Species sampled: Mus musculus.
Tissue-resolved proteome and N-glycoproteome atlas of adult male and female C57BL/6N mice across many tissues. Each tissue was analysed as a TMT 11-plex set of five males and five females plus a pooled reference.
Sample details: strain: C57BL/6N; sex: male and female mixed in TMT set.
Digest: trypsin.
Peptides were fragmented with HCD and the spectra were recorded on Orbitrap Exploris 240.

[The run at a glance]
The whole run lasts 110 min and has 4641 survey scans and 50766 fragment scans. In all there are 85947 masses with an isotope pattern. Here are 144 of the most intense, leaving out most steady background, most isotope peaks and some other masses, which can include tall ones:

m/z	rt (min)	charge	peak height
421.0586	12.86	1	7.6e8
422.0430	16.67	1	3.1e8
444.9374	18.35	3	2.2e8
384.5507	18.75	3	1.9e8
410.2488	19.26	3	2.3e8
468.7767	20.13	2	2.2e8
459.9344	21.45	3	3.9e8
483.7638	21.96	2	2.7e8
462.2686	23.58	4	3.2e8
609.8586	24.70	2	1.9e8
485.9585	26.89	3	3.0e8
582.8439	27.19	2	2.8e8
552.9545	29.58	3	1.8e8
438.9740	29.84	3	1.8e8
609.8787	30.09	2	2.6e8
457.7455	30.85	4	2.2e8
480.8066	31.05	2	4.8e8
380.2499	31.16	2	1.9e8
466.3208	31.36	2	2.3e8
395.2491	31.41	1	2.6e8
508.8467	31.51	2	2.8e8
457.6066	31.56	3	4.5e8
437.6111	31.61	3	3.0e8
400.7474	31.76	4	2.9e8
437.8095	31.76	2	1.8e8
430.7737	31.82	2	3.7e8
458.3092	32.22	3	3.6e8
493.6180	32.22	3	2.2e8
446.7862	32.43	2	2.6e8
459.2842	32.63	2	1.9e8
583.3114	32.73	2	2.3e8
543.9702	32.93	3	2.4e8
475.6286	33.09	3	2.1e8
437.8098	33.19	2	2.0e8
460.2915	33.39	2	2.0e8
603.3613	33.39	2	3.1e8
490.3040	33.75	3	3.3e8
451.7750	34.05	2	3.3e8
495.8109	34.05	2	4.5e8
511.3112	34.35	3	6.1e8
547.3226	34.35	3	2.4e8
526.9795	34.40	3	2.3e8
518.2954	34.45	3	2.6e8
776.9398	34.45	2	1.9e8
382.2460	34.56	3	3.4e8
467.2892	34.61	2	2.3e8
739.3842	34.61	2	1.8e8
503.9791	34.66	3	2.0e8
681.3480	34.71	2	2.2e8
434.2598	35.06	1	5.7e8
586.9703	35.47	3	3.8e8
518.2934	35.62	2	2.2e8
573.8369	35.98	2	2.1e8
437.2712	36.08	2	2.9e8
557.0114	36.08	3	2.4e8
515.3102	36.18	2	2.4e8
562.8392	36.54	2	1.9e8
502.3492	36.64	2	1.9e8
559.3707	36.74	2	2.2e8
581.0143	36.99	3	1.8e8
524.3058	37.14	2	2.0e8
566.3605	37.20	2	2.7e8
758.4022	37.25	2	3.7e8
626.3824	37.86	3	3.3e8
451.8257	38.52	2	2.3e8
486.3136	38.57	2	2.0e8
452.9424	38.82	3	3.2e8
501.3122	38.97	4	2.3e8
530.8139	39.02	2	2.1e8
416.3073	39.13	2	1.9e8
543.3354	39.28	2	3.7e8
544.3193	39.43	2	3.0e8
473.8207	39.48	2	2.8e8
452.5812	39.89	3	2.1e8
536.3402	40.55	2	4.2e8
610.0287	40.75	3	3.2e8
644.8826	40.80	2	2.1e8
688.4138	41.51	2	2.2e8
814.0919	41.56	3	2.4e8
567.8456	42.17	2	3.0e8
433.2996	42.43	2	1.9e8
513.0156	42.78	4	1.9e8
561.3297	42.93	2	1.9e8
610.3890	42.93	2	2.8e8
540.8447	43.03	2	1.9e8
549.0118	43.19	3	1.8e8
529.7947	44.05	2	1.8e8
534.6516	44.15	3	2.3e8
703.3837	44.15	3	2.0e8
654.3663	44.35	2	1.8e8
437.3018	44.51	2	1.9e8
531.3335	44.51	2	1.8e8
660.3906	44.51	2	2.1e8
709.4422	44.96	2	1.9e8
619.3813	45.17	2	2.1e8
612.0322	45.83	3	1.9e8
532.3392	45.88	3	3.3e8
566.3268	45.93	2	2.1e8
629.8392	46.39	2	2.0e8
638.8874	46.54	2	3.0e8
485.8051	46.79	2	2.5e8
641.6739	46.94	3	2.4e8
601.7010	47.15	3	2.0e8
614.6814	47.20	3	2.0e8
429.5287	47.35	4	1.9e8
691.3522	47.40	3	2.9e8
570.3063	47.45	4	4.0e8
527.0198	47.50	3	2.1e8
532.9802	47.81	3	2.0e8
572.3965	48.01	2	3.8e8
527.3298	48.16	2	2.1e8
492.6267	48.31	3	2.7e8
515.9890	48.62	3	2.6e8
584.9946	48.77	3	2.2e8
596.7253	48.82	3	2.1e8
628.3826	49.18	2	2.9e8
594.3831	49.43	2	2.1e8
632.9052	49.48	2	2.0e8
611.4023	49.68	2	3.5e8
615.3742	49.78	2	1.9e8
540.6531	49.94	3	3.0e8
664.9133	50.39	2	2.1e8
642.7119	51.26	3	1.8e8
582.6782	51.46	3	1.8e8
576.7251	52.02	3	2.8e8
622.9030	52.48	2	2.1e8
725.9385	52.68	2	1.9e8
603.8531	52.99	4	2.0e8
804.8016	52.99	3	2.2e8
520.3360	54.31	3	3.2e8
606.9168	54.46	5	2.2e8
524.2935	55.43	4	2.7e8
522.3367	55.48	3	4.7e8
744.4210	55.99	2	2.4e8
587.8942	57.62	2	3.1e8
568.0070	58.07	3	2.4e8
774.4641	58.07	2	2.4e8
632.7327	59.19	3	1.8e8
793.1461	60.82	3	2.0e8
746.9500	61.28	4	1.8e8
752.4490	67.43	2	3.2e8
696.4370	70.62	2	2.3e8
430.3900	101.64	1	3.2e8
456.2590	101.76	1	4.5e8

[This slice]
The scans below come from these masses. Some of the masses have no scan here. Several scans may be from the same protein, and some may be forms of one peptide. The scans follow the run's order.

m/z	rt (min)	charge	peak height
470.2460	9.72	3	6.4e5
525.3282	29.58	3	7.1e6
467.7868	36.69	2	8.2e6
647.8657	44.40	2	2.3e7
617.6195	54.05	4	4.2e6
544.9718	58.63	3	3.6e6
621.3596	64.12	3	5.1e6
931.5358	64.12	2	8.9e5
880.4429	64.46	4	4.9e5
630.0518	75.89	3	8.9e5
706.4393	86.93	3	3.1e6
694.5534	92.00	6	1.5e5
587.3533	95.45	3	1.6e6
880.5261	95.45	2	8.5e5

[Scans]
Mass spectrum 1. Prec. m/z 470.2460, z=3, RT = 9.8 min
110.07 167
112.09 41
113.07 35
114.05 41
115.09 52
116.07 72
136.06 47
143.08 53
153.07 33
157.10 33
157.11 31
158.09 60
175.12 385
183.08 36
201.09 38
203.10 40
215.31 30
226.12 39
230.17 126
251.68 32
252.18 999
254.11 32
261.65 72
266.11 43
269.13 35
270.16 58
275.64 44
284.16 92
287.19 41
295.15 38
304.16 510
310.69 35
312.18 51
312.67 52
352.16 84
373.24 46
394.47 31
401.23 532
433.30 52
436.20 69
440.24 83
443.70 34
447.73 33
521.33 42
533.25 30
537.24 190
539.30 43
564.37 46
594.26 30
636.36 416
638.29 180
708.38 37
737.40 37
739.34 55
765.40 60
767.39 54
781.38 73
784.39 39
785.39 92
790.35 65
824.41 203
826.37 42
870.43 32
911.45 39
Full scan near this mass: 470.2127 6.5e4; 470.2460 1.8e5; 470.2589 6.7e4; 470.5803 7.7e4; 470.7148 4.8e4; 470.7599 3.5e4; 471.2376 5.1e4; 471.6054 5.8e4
Proposed sequence: (+229.16)-GNPSGGGNVQHR
Match probability: 0.99
Alternative assignments: -
Assigned peaks: 175.12 -> y(1), 312.18 -> y(2), 440.24 -> y(3), 539.30 -> y(4), 767.39 -> y(7), 824.41 -> y(8), 911.45 -> y(9), 287.19 -> b(1), 401.23 -> b(2), 870.43 -> b(8), 157.11 -> y(1)-18, 158.09 -> y(1)-17, 295.15 -> y(2)-17, 373.24 -> a(2), 110.07 -> Imm-H, 112.09 -> Imm-R-17, 230.17 -> cleaved tag

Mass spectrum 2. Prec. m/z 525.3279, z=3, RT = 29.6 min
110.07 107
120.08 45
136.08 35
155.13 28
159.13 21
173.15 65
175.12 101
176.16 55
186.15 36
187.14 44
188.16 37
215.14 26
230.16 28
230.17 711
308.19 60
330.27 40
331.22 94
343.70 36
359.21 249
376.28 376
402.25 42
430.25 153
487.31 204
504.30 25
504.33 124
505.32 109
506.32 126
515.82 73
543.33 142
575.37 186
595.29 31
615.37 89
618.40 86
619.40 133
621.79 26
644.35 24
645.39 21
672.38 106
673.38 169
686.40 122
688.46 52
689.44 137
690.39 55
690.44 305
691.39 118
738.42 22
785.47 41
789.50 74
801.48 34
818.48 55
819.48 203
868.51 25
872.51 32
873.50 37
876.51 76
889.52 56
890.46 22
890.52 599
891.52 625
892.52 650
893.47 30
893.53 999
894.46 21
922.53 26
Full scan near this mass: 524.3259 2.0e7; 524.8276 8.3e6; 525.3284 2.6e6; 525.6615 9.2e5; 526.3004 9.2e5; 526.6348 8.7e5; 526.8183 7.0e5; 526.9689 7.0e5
Proposed sequence: K(+229.16)EQAVTLAQK(+229.16)
Match probability: 0.95
Alternative assignments: -
Assigned peaks: 376.28 -> y(1), 504.33 -> y(2), 575.37 -> y(3), 688.46 -> y(4), 789.50 -> y(5), 487.31 -> b(2), 615.37 -> b(3), 308.19 -> b(3)(2+), 686.40 -> b(4), 343.70 -> b(4)(2+), 785.47 -> b(5), 868.51 -> b(6)-18, 330.27 -> a(1), 230.17 -> cleaved tag

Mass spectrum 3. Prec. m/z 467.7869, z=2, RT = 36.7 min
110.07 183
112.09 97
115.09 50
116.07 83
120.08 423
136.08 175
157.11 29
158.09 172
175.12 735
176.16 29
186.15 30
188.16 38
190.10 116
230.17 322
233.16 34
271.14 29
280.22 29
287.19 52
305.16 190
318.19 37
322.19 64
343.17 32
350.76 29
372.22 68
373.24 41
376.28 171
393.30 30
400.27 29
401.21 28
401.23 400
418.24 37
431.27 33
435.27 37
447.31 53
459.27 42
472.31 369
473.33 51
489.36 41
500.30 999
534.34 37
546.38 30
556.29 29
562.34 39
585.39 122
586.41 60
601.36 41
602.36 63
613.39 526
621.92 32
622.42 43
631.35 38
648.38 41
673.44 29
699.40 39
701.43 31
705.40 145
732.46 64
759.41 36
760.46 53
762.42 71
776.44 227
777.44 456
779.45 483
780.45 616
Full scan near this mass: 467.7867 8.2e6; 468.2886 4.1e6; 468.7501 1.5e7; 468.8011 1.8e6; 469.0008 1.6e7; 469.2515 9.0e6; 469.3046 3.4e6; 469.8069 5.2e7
Proposed sequence: (+229.16)-GLAAAFR
Match probability: 0.90
Alternative assignments: -
Assigned peaks: 175.12 -> y(1), 322.19 -> y(2), 648.38 -> y(6), 287.19 -> b(1), 400.27 -> b(2), 613.39 -> b(5), 760.46 -> b(6), 157.11 -> y(1)-18, 158.09 -> y(1)-17, 305.16 -> y(2)-17, 631.35 -> y(6)-17, 585.39 -> a(5), 732.46 -> a(6), 459.27 -> prec-17(2+), 112.09 -> Imm-R-17, 120.08 -> Imm-F, 230.17 -> cleaved tag

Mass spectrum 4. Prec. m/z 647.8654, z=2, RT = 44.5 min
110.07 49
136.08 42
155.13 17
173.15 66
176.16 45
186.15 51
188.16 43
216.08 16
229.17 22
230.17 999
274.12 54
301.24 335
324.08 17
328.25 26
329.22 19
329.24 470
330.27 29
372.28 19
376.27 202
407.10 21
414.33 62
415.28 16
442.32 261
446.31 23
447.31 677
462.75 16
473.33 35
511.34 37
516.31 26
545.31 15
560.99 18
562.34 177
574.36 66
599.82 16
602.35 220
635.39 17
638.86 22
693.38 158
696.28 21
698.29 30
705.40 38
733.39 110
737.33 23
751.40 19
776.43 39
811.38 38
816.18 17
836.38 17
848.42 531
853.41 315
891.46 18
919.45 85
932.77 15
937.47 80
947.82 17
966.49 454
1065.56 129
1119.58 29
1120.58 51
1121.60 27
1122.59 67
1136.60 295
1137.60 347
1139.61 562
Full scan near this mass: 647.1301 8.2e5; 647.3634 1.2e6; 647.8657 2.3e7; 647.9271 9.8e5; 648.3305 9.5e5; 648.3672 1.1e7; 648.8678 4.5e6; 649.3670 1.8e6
Proposed sequence: (+229.16)-VLC(+57.02)MDAK(+229.16)
Match probability: 0.99
Alternative assignments: -
Assigned peaks: 376.27 -> y(1), 447.31 -> y(2), 562.34 -> y(3), 693.38 -> y(4), 853.41 -> y(5), 966.49 -> y(6), 329.24 -> b(1), 442.32 -> b(2), 602.35 -> b(3), 733.39 -> b(4), 848.42 -> b(5), 919.45 -> b(6), 545.31 -> y(3)-17, 836.38 -> y(5)-17, 301.24 -> a(1), 414.33 -> a(2), 574.36 -> a(3), 705.40 -> a(4), 891.46 -> a(6), 638.86 -> prec-18(2+), 274.12 -> LC(+57.02) internal, 407.10 -> C(+57.02)MD internal, 230.17 -> cleaved tag

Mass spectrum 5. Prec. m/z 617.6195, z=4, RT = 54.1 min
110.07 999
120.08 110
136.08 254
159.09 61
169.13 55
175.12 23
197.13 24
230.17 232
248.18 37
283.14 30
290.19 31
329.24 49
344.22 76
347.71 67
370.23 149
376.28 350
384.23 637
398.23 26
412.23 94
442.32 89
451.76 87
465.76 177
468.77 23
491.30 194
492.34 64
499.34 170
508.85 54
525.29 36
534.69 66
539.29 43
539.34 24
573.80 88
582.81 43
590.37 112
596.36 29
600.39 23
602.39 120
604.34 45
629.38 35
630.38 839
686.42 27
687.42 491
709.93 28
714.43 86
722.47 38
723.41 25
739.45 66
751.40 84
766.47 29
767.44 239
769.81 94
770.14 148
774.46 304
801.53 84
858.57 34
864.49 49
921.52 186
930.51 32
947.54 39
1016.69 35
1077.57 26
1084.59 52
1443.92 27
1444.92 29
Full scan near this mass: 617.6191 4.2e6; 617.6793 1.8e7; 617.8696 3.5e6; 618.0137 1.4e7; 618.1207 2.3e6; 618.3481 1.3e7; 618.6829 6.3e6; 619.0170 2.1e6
Proposed sequence: (+229.16)-VLHDEILNK(+229.16)PMETLK(+229.16)
Match probability: 0.99
Alternative assignments: -
Assigned peaks: 376.28 -> y(1), 947.54 -> y(6), 709.93 -> y(8)(2+), 766.47 -> y(9)(2+), 329.24 -> b(1), 442.32 -> b(2), 290.19 -> b(3)(2+), 347.71 -> b(4)(2+), 412.23 -> b(5)(2+), 468.77 -> b(6)(2+), 465.76 -> y(6)-17(2+), 110.07 -> Imm-H, 230.17 -> cleaved tag

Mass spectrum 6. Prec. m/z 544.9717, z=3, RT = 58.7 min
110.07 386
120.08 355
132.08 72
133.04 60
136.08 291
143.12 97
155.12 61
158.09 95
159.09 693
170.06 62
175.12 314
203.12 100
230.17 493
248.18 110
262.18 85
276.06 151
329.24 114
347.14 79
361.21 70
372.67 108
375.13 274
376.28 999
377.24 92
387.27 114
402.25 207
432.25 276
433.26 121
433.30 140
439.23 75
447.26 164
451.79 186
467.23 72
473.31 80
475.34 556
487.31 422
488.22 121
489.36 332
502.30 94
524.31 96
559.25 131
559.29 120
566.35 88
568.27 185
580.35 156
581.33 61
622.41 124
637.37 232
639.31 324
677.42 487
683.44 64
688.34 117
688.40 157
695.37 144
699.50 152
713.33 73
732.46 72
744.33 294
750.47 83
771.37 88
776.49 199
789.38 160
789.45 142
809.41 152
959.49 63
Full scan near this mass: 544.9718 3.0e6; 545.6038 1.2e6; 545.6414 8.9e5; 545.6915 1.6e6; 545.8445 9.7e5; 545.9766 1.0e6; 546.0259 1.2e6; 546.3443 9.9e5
Proposed sequence: C(+57.02)DVIAQGIVMAVK(+229.16)
Match probability: 0.99
Alternative assignments: -
Assigned peaks: 376.28 -> y(1), 475.34 -> y(2), 677.42 -> y(4), 776.49 -> y(5), 276.06 -> b(2), 375.13 -> b(3), 488.22 -> b(4), 559.25 -> b(5), 744.33 -> b(7), 133.04 -> a(1), 347.14 -> a(3), 230.17 -> cleaved tag

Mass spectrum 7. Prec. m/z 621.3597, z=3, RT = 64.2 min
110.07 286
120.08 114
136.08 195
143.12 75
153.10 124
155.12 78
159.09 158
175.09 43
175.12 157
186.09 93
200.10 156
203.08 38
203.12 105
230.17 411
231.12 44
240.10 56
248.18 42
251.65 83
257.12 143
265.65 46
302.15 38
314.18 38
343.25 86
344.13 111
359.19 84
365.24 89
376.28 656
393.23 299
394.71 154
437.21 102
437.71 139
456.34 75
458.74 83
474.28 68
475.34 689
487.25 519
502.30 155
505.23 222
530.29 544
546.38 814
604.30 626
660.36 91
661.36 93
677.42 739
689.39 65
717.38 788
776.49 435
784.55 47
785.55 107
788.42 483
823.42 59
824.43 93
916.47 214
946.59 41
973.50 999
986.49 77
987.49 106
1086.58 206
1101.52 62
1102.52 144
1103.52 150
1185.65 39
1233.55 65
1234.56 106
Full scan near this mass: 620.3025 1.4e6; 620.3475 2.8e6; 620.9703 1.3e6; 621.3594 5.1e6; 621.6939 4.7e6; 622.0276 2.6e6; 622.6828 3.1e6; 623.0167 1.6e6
Against scan 6, this peptide measures about 229.16 Da heavier. The peaks in common include scan 6's y(1), y(2), y(4) and y(5). Shifted by that mass: that scan's b(2) to 505.23, b(3) to 604.30, b(4) to 717.38, b(5) to 788.42, b(7) to 973.50.
Proposed sequence: (+229.16)-C(+57.02)DVIAQGIVMAVK(+229.16)
Match probability: 0.99
Alternative assignments: -
Assigned peaks: 376.28 -> y(1), 475.34 -> y(2), 546.38 -> y(3), 677.42 -> y(4), 776.49 -> y(5), 946.59 -> y(7), 505.23 -> b(2), 604.30 -> b(3), 717.38 -> b(4), 788.42 -> b(5), 916.47 -> b(6), 973.50 -> b(7), 1086.58 -> b(8), 1185.65 -> b(9), 689.39 -> a(4), 175.09 -> MA-28 internal, 186.09 -> QG internal, 200.10 -> AQ internal, 203.08 -> MA internal, 203.12 -> VM-28 internal, 231.12 -> VM internal, 257.12 -> AQG internal, 302.15 -> VMA internal, 230.17 -> cleaved tag
Likely also present: (+229.16)-YHPMDYYWWLR, charge 3, m/z 620.30; its peaks: 175.12 -> y(1), 474.28 -> y(3), 530.29 -> b(2), 660.36 -> y(4), 823.42 -> y(5), 986.49 -> y(6), 1101.52 -> y(7)

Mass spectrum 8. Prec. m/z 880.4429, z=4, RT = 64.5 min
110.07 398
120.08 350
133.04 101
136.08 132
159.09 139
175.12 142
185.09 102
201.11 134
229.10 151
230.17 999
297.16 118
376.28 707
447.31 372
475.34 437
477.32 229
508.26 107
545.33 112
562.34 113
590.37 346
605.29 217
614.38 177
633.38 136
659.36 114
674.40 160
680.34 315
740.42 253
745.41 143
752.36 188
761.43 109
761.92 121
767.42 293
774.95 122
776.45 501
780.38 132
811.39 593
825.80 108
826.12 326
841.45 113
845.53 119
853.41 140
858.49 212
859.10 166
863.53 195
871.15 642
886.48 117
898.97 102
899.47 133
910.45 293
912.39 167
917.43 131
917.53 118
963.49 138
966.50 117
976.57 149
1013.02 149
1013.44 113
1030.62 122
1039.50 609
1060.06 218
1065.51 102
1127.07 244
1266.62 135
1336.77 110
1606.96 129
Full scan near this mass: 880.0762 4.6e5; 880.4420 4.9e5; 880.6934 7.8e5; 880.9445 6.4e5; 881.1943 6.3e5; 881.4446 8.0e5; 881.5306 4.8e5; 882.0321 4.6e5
Compared with scan 4, the neutral mass is about 2224.03 Da heavier. Recurring here: that scan's y(1), y(2), y(3), y(5) and y(6).
Proposed sequence: (+229.16)-YDATMVEINPMVEDSDGK(+229.16)VLC(+57.02)MDAK(+229.16)
Match probability: 0.99
Alternative assignments: -
Assigned peaks: 376.28 -> y(1), 447.31 -> y(2), 562.34 -> y(3), 853.41 -> y(5), 966.50 -> y(6), 740.42 -> y(9)(2+), 841.45 -> y(11)(2+), 898.97 -> y(12)(2+), 963.49 -> y(13)(2+), 1013.02 -> y(14)(2+), 1127.07 -> y(16)(2+), 508.26 -> b(2), 680.34 -> b(4), 811.39 -> b(5), 910.45 -> b(6), 1039.50 -> b(7), 1266.62 -> b(9), 133.04 -> Imm-C(cam), 136.08 -> Imm-Y, 230.17 -> cleaved tag, 899.47 -> y(12)(2+) 13C

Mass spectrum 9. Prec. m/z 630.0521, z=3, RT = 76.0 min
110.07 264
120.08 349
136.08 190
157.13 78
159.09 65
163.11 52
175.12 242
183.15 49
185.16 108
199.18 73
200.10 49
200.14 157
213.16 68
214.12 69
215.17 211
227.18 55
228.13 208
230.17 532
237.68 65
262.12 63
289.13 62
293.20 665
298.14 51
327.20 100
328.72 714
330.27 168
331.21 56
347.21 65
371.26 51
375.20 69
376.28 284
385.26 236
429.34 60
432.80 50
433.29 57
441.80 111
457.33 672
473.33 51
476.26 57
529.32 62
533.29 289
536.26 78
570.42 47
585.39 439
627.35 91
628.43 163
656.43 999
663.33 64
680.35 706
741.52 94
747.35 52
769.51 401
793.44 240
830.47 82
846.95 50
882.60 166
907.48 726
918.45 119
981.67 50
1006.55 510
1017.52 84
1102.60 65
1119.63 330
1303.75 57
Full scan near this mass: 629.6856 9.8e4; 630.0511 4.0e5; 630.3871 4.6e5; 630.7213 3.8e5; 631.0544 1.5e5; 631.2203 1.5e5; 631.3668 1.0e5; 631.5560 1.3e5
Proposed sequence: K(+229.16)VQAILVNIFGGIMR
Match probability: 0.98
Alternative assignments: -
Assigned peaks: 175.12 -> y(1), 476.26 -> y(4), 533.29 -> y(5), 680.35 -> y(6), 793.44 -> y(7), 907.48 -> y(8), 1006.55 -> y(9), 1119.63 -> y(10), 1303.75 -> y(12), 457.33 -> b(2), 585.39 -> b(3), 293.20 -> b(3)(2+), 656.43 -> b(4), 328.72 -> b(4)(2+), 769.51 -> b(5), 385.26 -> b(5)(2+), 882.60 -> b(6), 441.80 -> b(6)(2+), 981.67 -> b(7), 289.13 -> y(2)-17, 663.33 -> y(6)-17, 1102.60 -> y(10)-17, 432.80 -> b(6)-18(2+), 330.27 -> a(1), 429.34 -> a(2), 628.43 -> a(4), 741.52 -> a(5), 185.16 -> LV-28 internal, 199.18 -> IL-28 internal, 200.10 -> QA internal, 200.14 -> VQ-28 internal, 213.16 -> LV internal, 214.12 -> VN internal, 227.18 -> IL internal, 228.13 -> VQ internal, 262.12 -> FGG internal, 327.20 -> LVN internal, 375.20 -> NIF internal, 120.08 -> Imm-F, 230.17 -> cleaved tag

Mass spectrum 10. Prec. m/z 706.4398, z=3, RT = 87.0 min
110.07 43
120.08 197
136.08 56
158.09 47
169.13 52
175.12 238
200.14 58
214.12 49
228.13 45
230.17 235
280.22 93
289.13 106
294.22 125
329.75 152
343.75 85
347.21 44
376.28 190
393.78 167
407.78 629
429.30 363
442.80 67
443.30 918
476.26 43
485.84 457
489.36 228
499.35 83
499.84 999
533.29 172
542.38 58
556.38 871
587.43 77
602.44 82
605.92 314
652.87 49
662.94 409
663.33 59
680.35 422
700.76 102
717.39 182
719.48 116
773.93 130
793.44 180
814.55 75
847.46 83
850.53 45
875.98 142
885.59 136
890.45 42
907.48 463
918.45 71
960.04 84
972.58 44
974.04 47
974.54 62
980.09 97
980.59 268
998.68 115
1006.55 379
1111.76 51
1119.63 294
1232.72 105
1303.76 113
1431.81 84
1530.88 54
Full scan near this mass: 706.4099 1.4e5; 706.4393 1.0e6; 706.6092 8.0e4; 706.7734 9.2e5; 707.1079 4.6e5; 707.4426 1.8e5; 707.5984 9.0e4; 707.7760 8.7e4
Relative to scan 9, this peptide measures about 229.16 Da heavier. Recurring here: scan 9's y(4), y(5), y(6), y(7), y(8), y(9), y(10) and y(12). Moved by the same mass, divided by the ion's charge: that scan's b(3) to 814.55, b(3)(2+) to 407.78, b(4) to 885.59, b(4)(2+) to 443.30, b(5) to 998.68.
Proposed sequence: (+229.16)-K(+229.16)VQAILVNIFGGIMR
Match probability: 0.99
Alternative assignments: -
Assigned peaks: 175.12 -> y(1), 476.26 -> y(4), 533.29 -> y(5), 680.35 -> y(6), 793.44 -> y(7), 907.48 -> y(8), 1006.55 -> y(9), 1119.63 -> y(10), 1232.72 -> y(11), 1303.76 -> y(12), 1431.81 -> y(13), 1530.88 -> y(14), 587.43 -> b(1), 294.22 -> b(1)(2+), 343.75 -> b(2)(2+), 814.55 -> b(3), 407.78 -> b(3)(2+), 885.59 -> b(4), 443.30 -> b(4)(2+), 998.68 -> b(5), 499.84 -> b(5)(2+), 1111.76 -> b(6), 556.38 -> b(6)(2+), 605.92 -> b(7)(2+), 662.94 -> b(8)(2+), 719.48 -> b(9)(2+), 158.09 -> y(1)-17, 289.13 -> y(2)-17, 663.33 -> y(6)-17, 890.45 -> y(8)-17, 700.76 -> prec-17(3+), 200.14 -> VQ-28 internal, 214.12 -> VN internal, 228.13 -> VQ internal, 120.08 -> Imm-F, 230.17 -> cleaved tag

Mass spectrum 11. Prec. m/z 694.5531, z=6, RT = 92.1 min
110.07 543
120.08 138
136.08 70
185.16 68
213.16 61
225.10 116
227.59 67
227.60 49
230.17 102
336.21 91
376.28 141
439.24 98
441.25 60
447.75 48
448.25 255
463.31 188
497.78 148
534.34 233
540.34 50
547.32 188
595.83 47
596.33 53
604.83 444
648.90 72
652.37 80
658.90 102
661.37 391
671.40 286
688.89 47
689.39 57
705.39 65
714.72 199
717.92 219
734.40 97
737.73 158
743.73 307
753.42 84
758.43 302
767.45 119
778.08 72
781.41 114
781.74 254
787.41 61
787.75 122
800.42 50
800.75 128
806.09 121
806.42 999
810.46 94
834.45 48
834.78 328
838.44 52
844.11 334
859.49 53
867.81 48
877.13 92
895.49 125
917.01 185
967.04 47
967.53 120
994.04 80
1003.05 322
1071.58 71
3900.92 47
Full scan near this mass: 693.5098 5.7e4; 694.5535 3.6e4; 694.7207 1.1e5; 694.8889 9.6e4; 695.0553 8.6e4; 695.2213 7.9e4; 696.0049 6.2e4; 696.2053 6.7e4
Proposed sequence: (+229.16)-YGTPEELK(+229.16)ELVDTAHSMGIVVLLDVVHSHASK(+229.16)
Match probability: 0.99
Alternative assignments: -
Assigned peaks: 376.28 -> y(1), 463.31 -> y(2), 534.34 -> y(3), 671.40 -> y(4), 336.21 -> y(4)(2+), 758.43 -> y(5), 895.49 -> y(6), 448.25 -> y(6)(2+), 497.78 -> y(7)(2+), 547.32 -> y(8)(2+), 604.83 -> y(9)(2+), 661.37 -> y(10)(2+), 441.25 -> y(10)(3+), 717.92 -> y(11)(2+), 767.45 -> y(12)(2+), 688.89 -> b(8)(2+), 753.42 -> b(9)(2+), 859.49 -> b(11)(2+), 917.01 -> b(12)(2+), 967.53 -> b(13)(2+), 1003.05 -> b(14)(2+), 1071.58 -> b(15)(2+), 714.72 -> b(15)(3+), 743.73 -> b(16)(3+), 787.41 -> b(17)(3+), 806.42 -> b(18)(3+), 844.11 -> b(19)(3+), 877.13 -> b(20)(3+), 439.24 -> y(6)-18(2+), 595.83 -> y(9)-18(2+), 652.37 -> y(10)-18(2+), 994.04 -> b(14)-18(2+), 185.16 -> LV-28 internal, 213.16 -> LV internal, 225.10 -> HS internal, 110.07 -> Imm-H, 136.08 -> Imm-Y, 230.17 -> cleaved tag, 596.33 -> y(9)-18(2+) 13C, 689.39 -> b(8)(2+) 13C, 787.75 -> b(17)(3+) 13C

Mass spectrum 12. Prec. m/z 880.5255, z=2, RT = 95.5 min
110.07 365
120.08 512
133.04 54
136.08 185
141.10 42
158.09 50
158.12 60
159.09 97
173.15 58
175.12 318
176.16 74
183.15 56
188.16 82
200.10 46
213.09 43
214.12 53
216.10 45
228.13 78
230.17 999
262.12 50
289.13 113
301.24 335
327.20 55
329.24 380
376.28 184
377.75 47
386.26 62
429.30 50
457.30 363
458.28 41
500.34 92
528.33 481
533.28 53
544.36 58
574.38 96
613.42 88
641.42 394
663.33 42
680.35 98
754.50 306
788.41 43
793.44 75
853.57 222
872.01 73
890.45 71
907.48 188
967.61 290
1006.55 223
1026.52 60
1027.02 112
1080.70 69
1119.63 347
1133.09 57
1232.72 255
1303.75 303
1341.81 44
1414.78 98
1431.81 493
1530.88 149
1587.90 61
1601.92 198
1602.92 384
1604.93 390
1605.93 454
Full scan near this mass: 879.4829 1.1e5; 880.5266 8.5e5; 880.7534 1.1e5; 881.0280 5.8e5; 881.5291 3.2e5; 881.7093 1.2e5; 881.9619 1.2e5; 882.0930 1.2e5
Relative to scan 9, the neutral mass is about 128.10 Da lighter. Shared peaks include scan 9's y(1), y(5), y(6), y(7), y(8), y(9), y(10) and y(12). Shifted by that mass: that scan's b(2) to 329.24 (b(1) here), b(3) to 457.30 (b(2) here), b(4) to 528.33 (b(3) here), b(5) to 641.42 (b(4) here), b(6) to 754.50 (b(5) here).
Proposed sequence: (+229.16)-VQAILVNIFGGIMR
Match probability: 0.99
Alternative assignments: -
Assigned peaks: 175.12 -> y(1), 533.28 -> y(5), 680.35 -> y(6), 793.44 -> y(7), 907.48 -> y(8), 1006.55 -> y(9), 1119.63 -> y(10), 1232.72 -> y(11), 1303.75 -> y(12), 1431.81 -> y(13), 329.24 -> b(1), 457.30 -> b(2), 528.33 -> b(3), 641.42 -> b(4), 754.50 -> b(5), 853.57 -> b(6), 967.61 -> b(7), 1080.70 -> b(8), 1341.81 -> b(11), 158.09 -> y(1)-17, 289.13 -> y(2)-17, 663.33 -> y(6)-17, 890.45 -> y(8)-17, 1414.78 -> y(13)-17, 301.24 -> a(1), 429.30 -> a(2), 500.34 -> a(3), 613.42 -> a(4), 872.01 -> prec-17(2+), 200.10 -> QA internal, 214.12 -> VN internal, 228.13 -> NI internal, 262.12 -> FGG internal, 327.20 -> LVN internal, 120.08 -> Imm-F, 230.17 -> cleaved tag

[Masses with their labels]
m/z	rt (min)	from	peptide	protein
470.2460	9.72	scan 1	(+229.16)-GNPSGGGNVQHR	Ewsr1
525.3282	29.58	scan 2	K(+229.16)EQAVTLAQK(+229.16)	Sucla2
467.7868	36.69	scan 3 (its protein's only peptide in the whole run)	(+229.16)-GLAAAFR	Mmp23 (rests on one peptide)
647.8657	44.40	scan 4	(+229.16)-VLC(+57.02)MDAK(+229.16)	Sucla2
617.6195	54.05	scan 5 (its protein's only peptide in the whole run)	(+229.16)-VLHDEILNK(+229.16)PMETLK(+229.16)	Slc35a3 (rests on one peptide)
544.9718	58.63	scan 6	C(+57.02)DVIAQGIVMAVK(+229.16)	Sucla2
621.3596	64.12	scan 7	(+229.16)-C(+57.02)DVIAQGIVMAVK(+229.16)	Sucla2
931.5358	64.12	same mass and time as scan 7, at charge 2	(+229.16)-C(+57.02)DVIAQGIVMAVK(+229.16)	Sucla2
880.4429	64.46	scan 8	(+229.16)-YDATMVEINPMVEDSDGK(+229.16)VLC(+57.02)MDAK(+229.16)	Sucla2
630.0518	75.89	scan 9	K(+229.16)VQAILVNIFGGIMR	Sucla2
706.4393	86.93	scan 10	(+229.16)-K(+229.16)VQAILVNIFGGIMR	Sucla2
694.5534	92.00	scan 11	(+229.16)-YGTPEELK(+229.16)ELVDTAHSMGIVVLLDVVHSHASK(+229.16)	Gbe1
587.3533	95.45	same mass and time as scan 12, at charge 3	(+229.16)-VQAILVNIFGGIMR	Sucla2
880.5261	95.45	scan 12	(+229.16)-VQAILVNIFGGIMR	Sucla2

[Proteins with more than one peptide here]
- Scans 2, 4, 6, 7, 8, 9, 10 and 12: 6 peptides of Succinate--CoA ligase [ADP-forming] subunit beta, mitochondrial (Sucla2, Q9Z2I9). These scans cover residues 216-225, 250-274 and 369-396 of its 463 residues.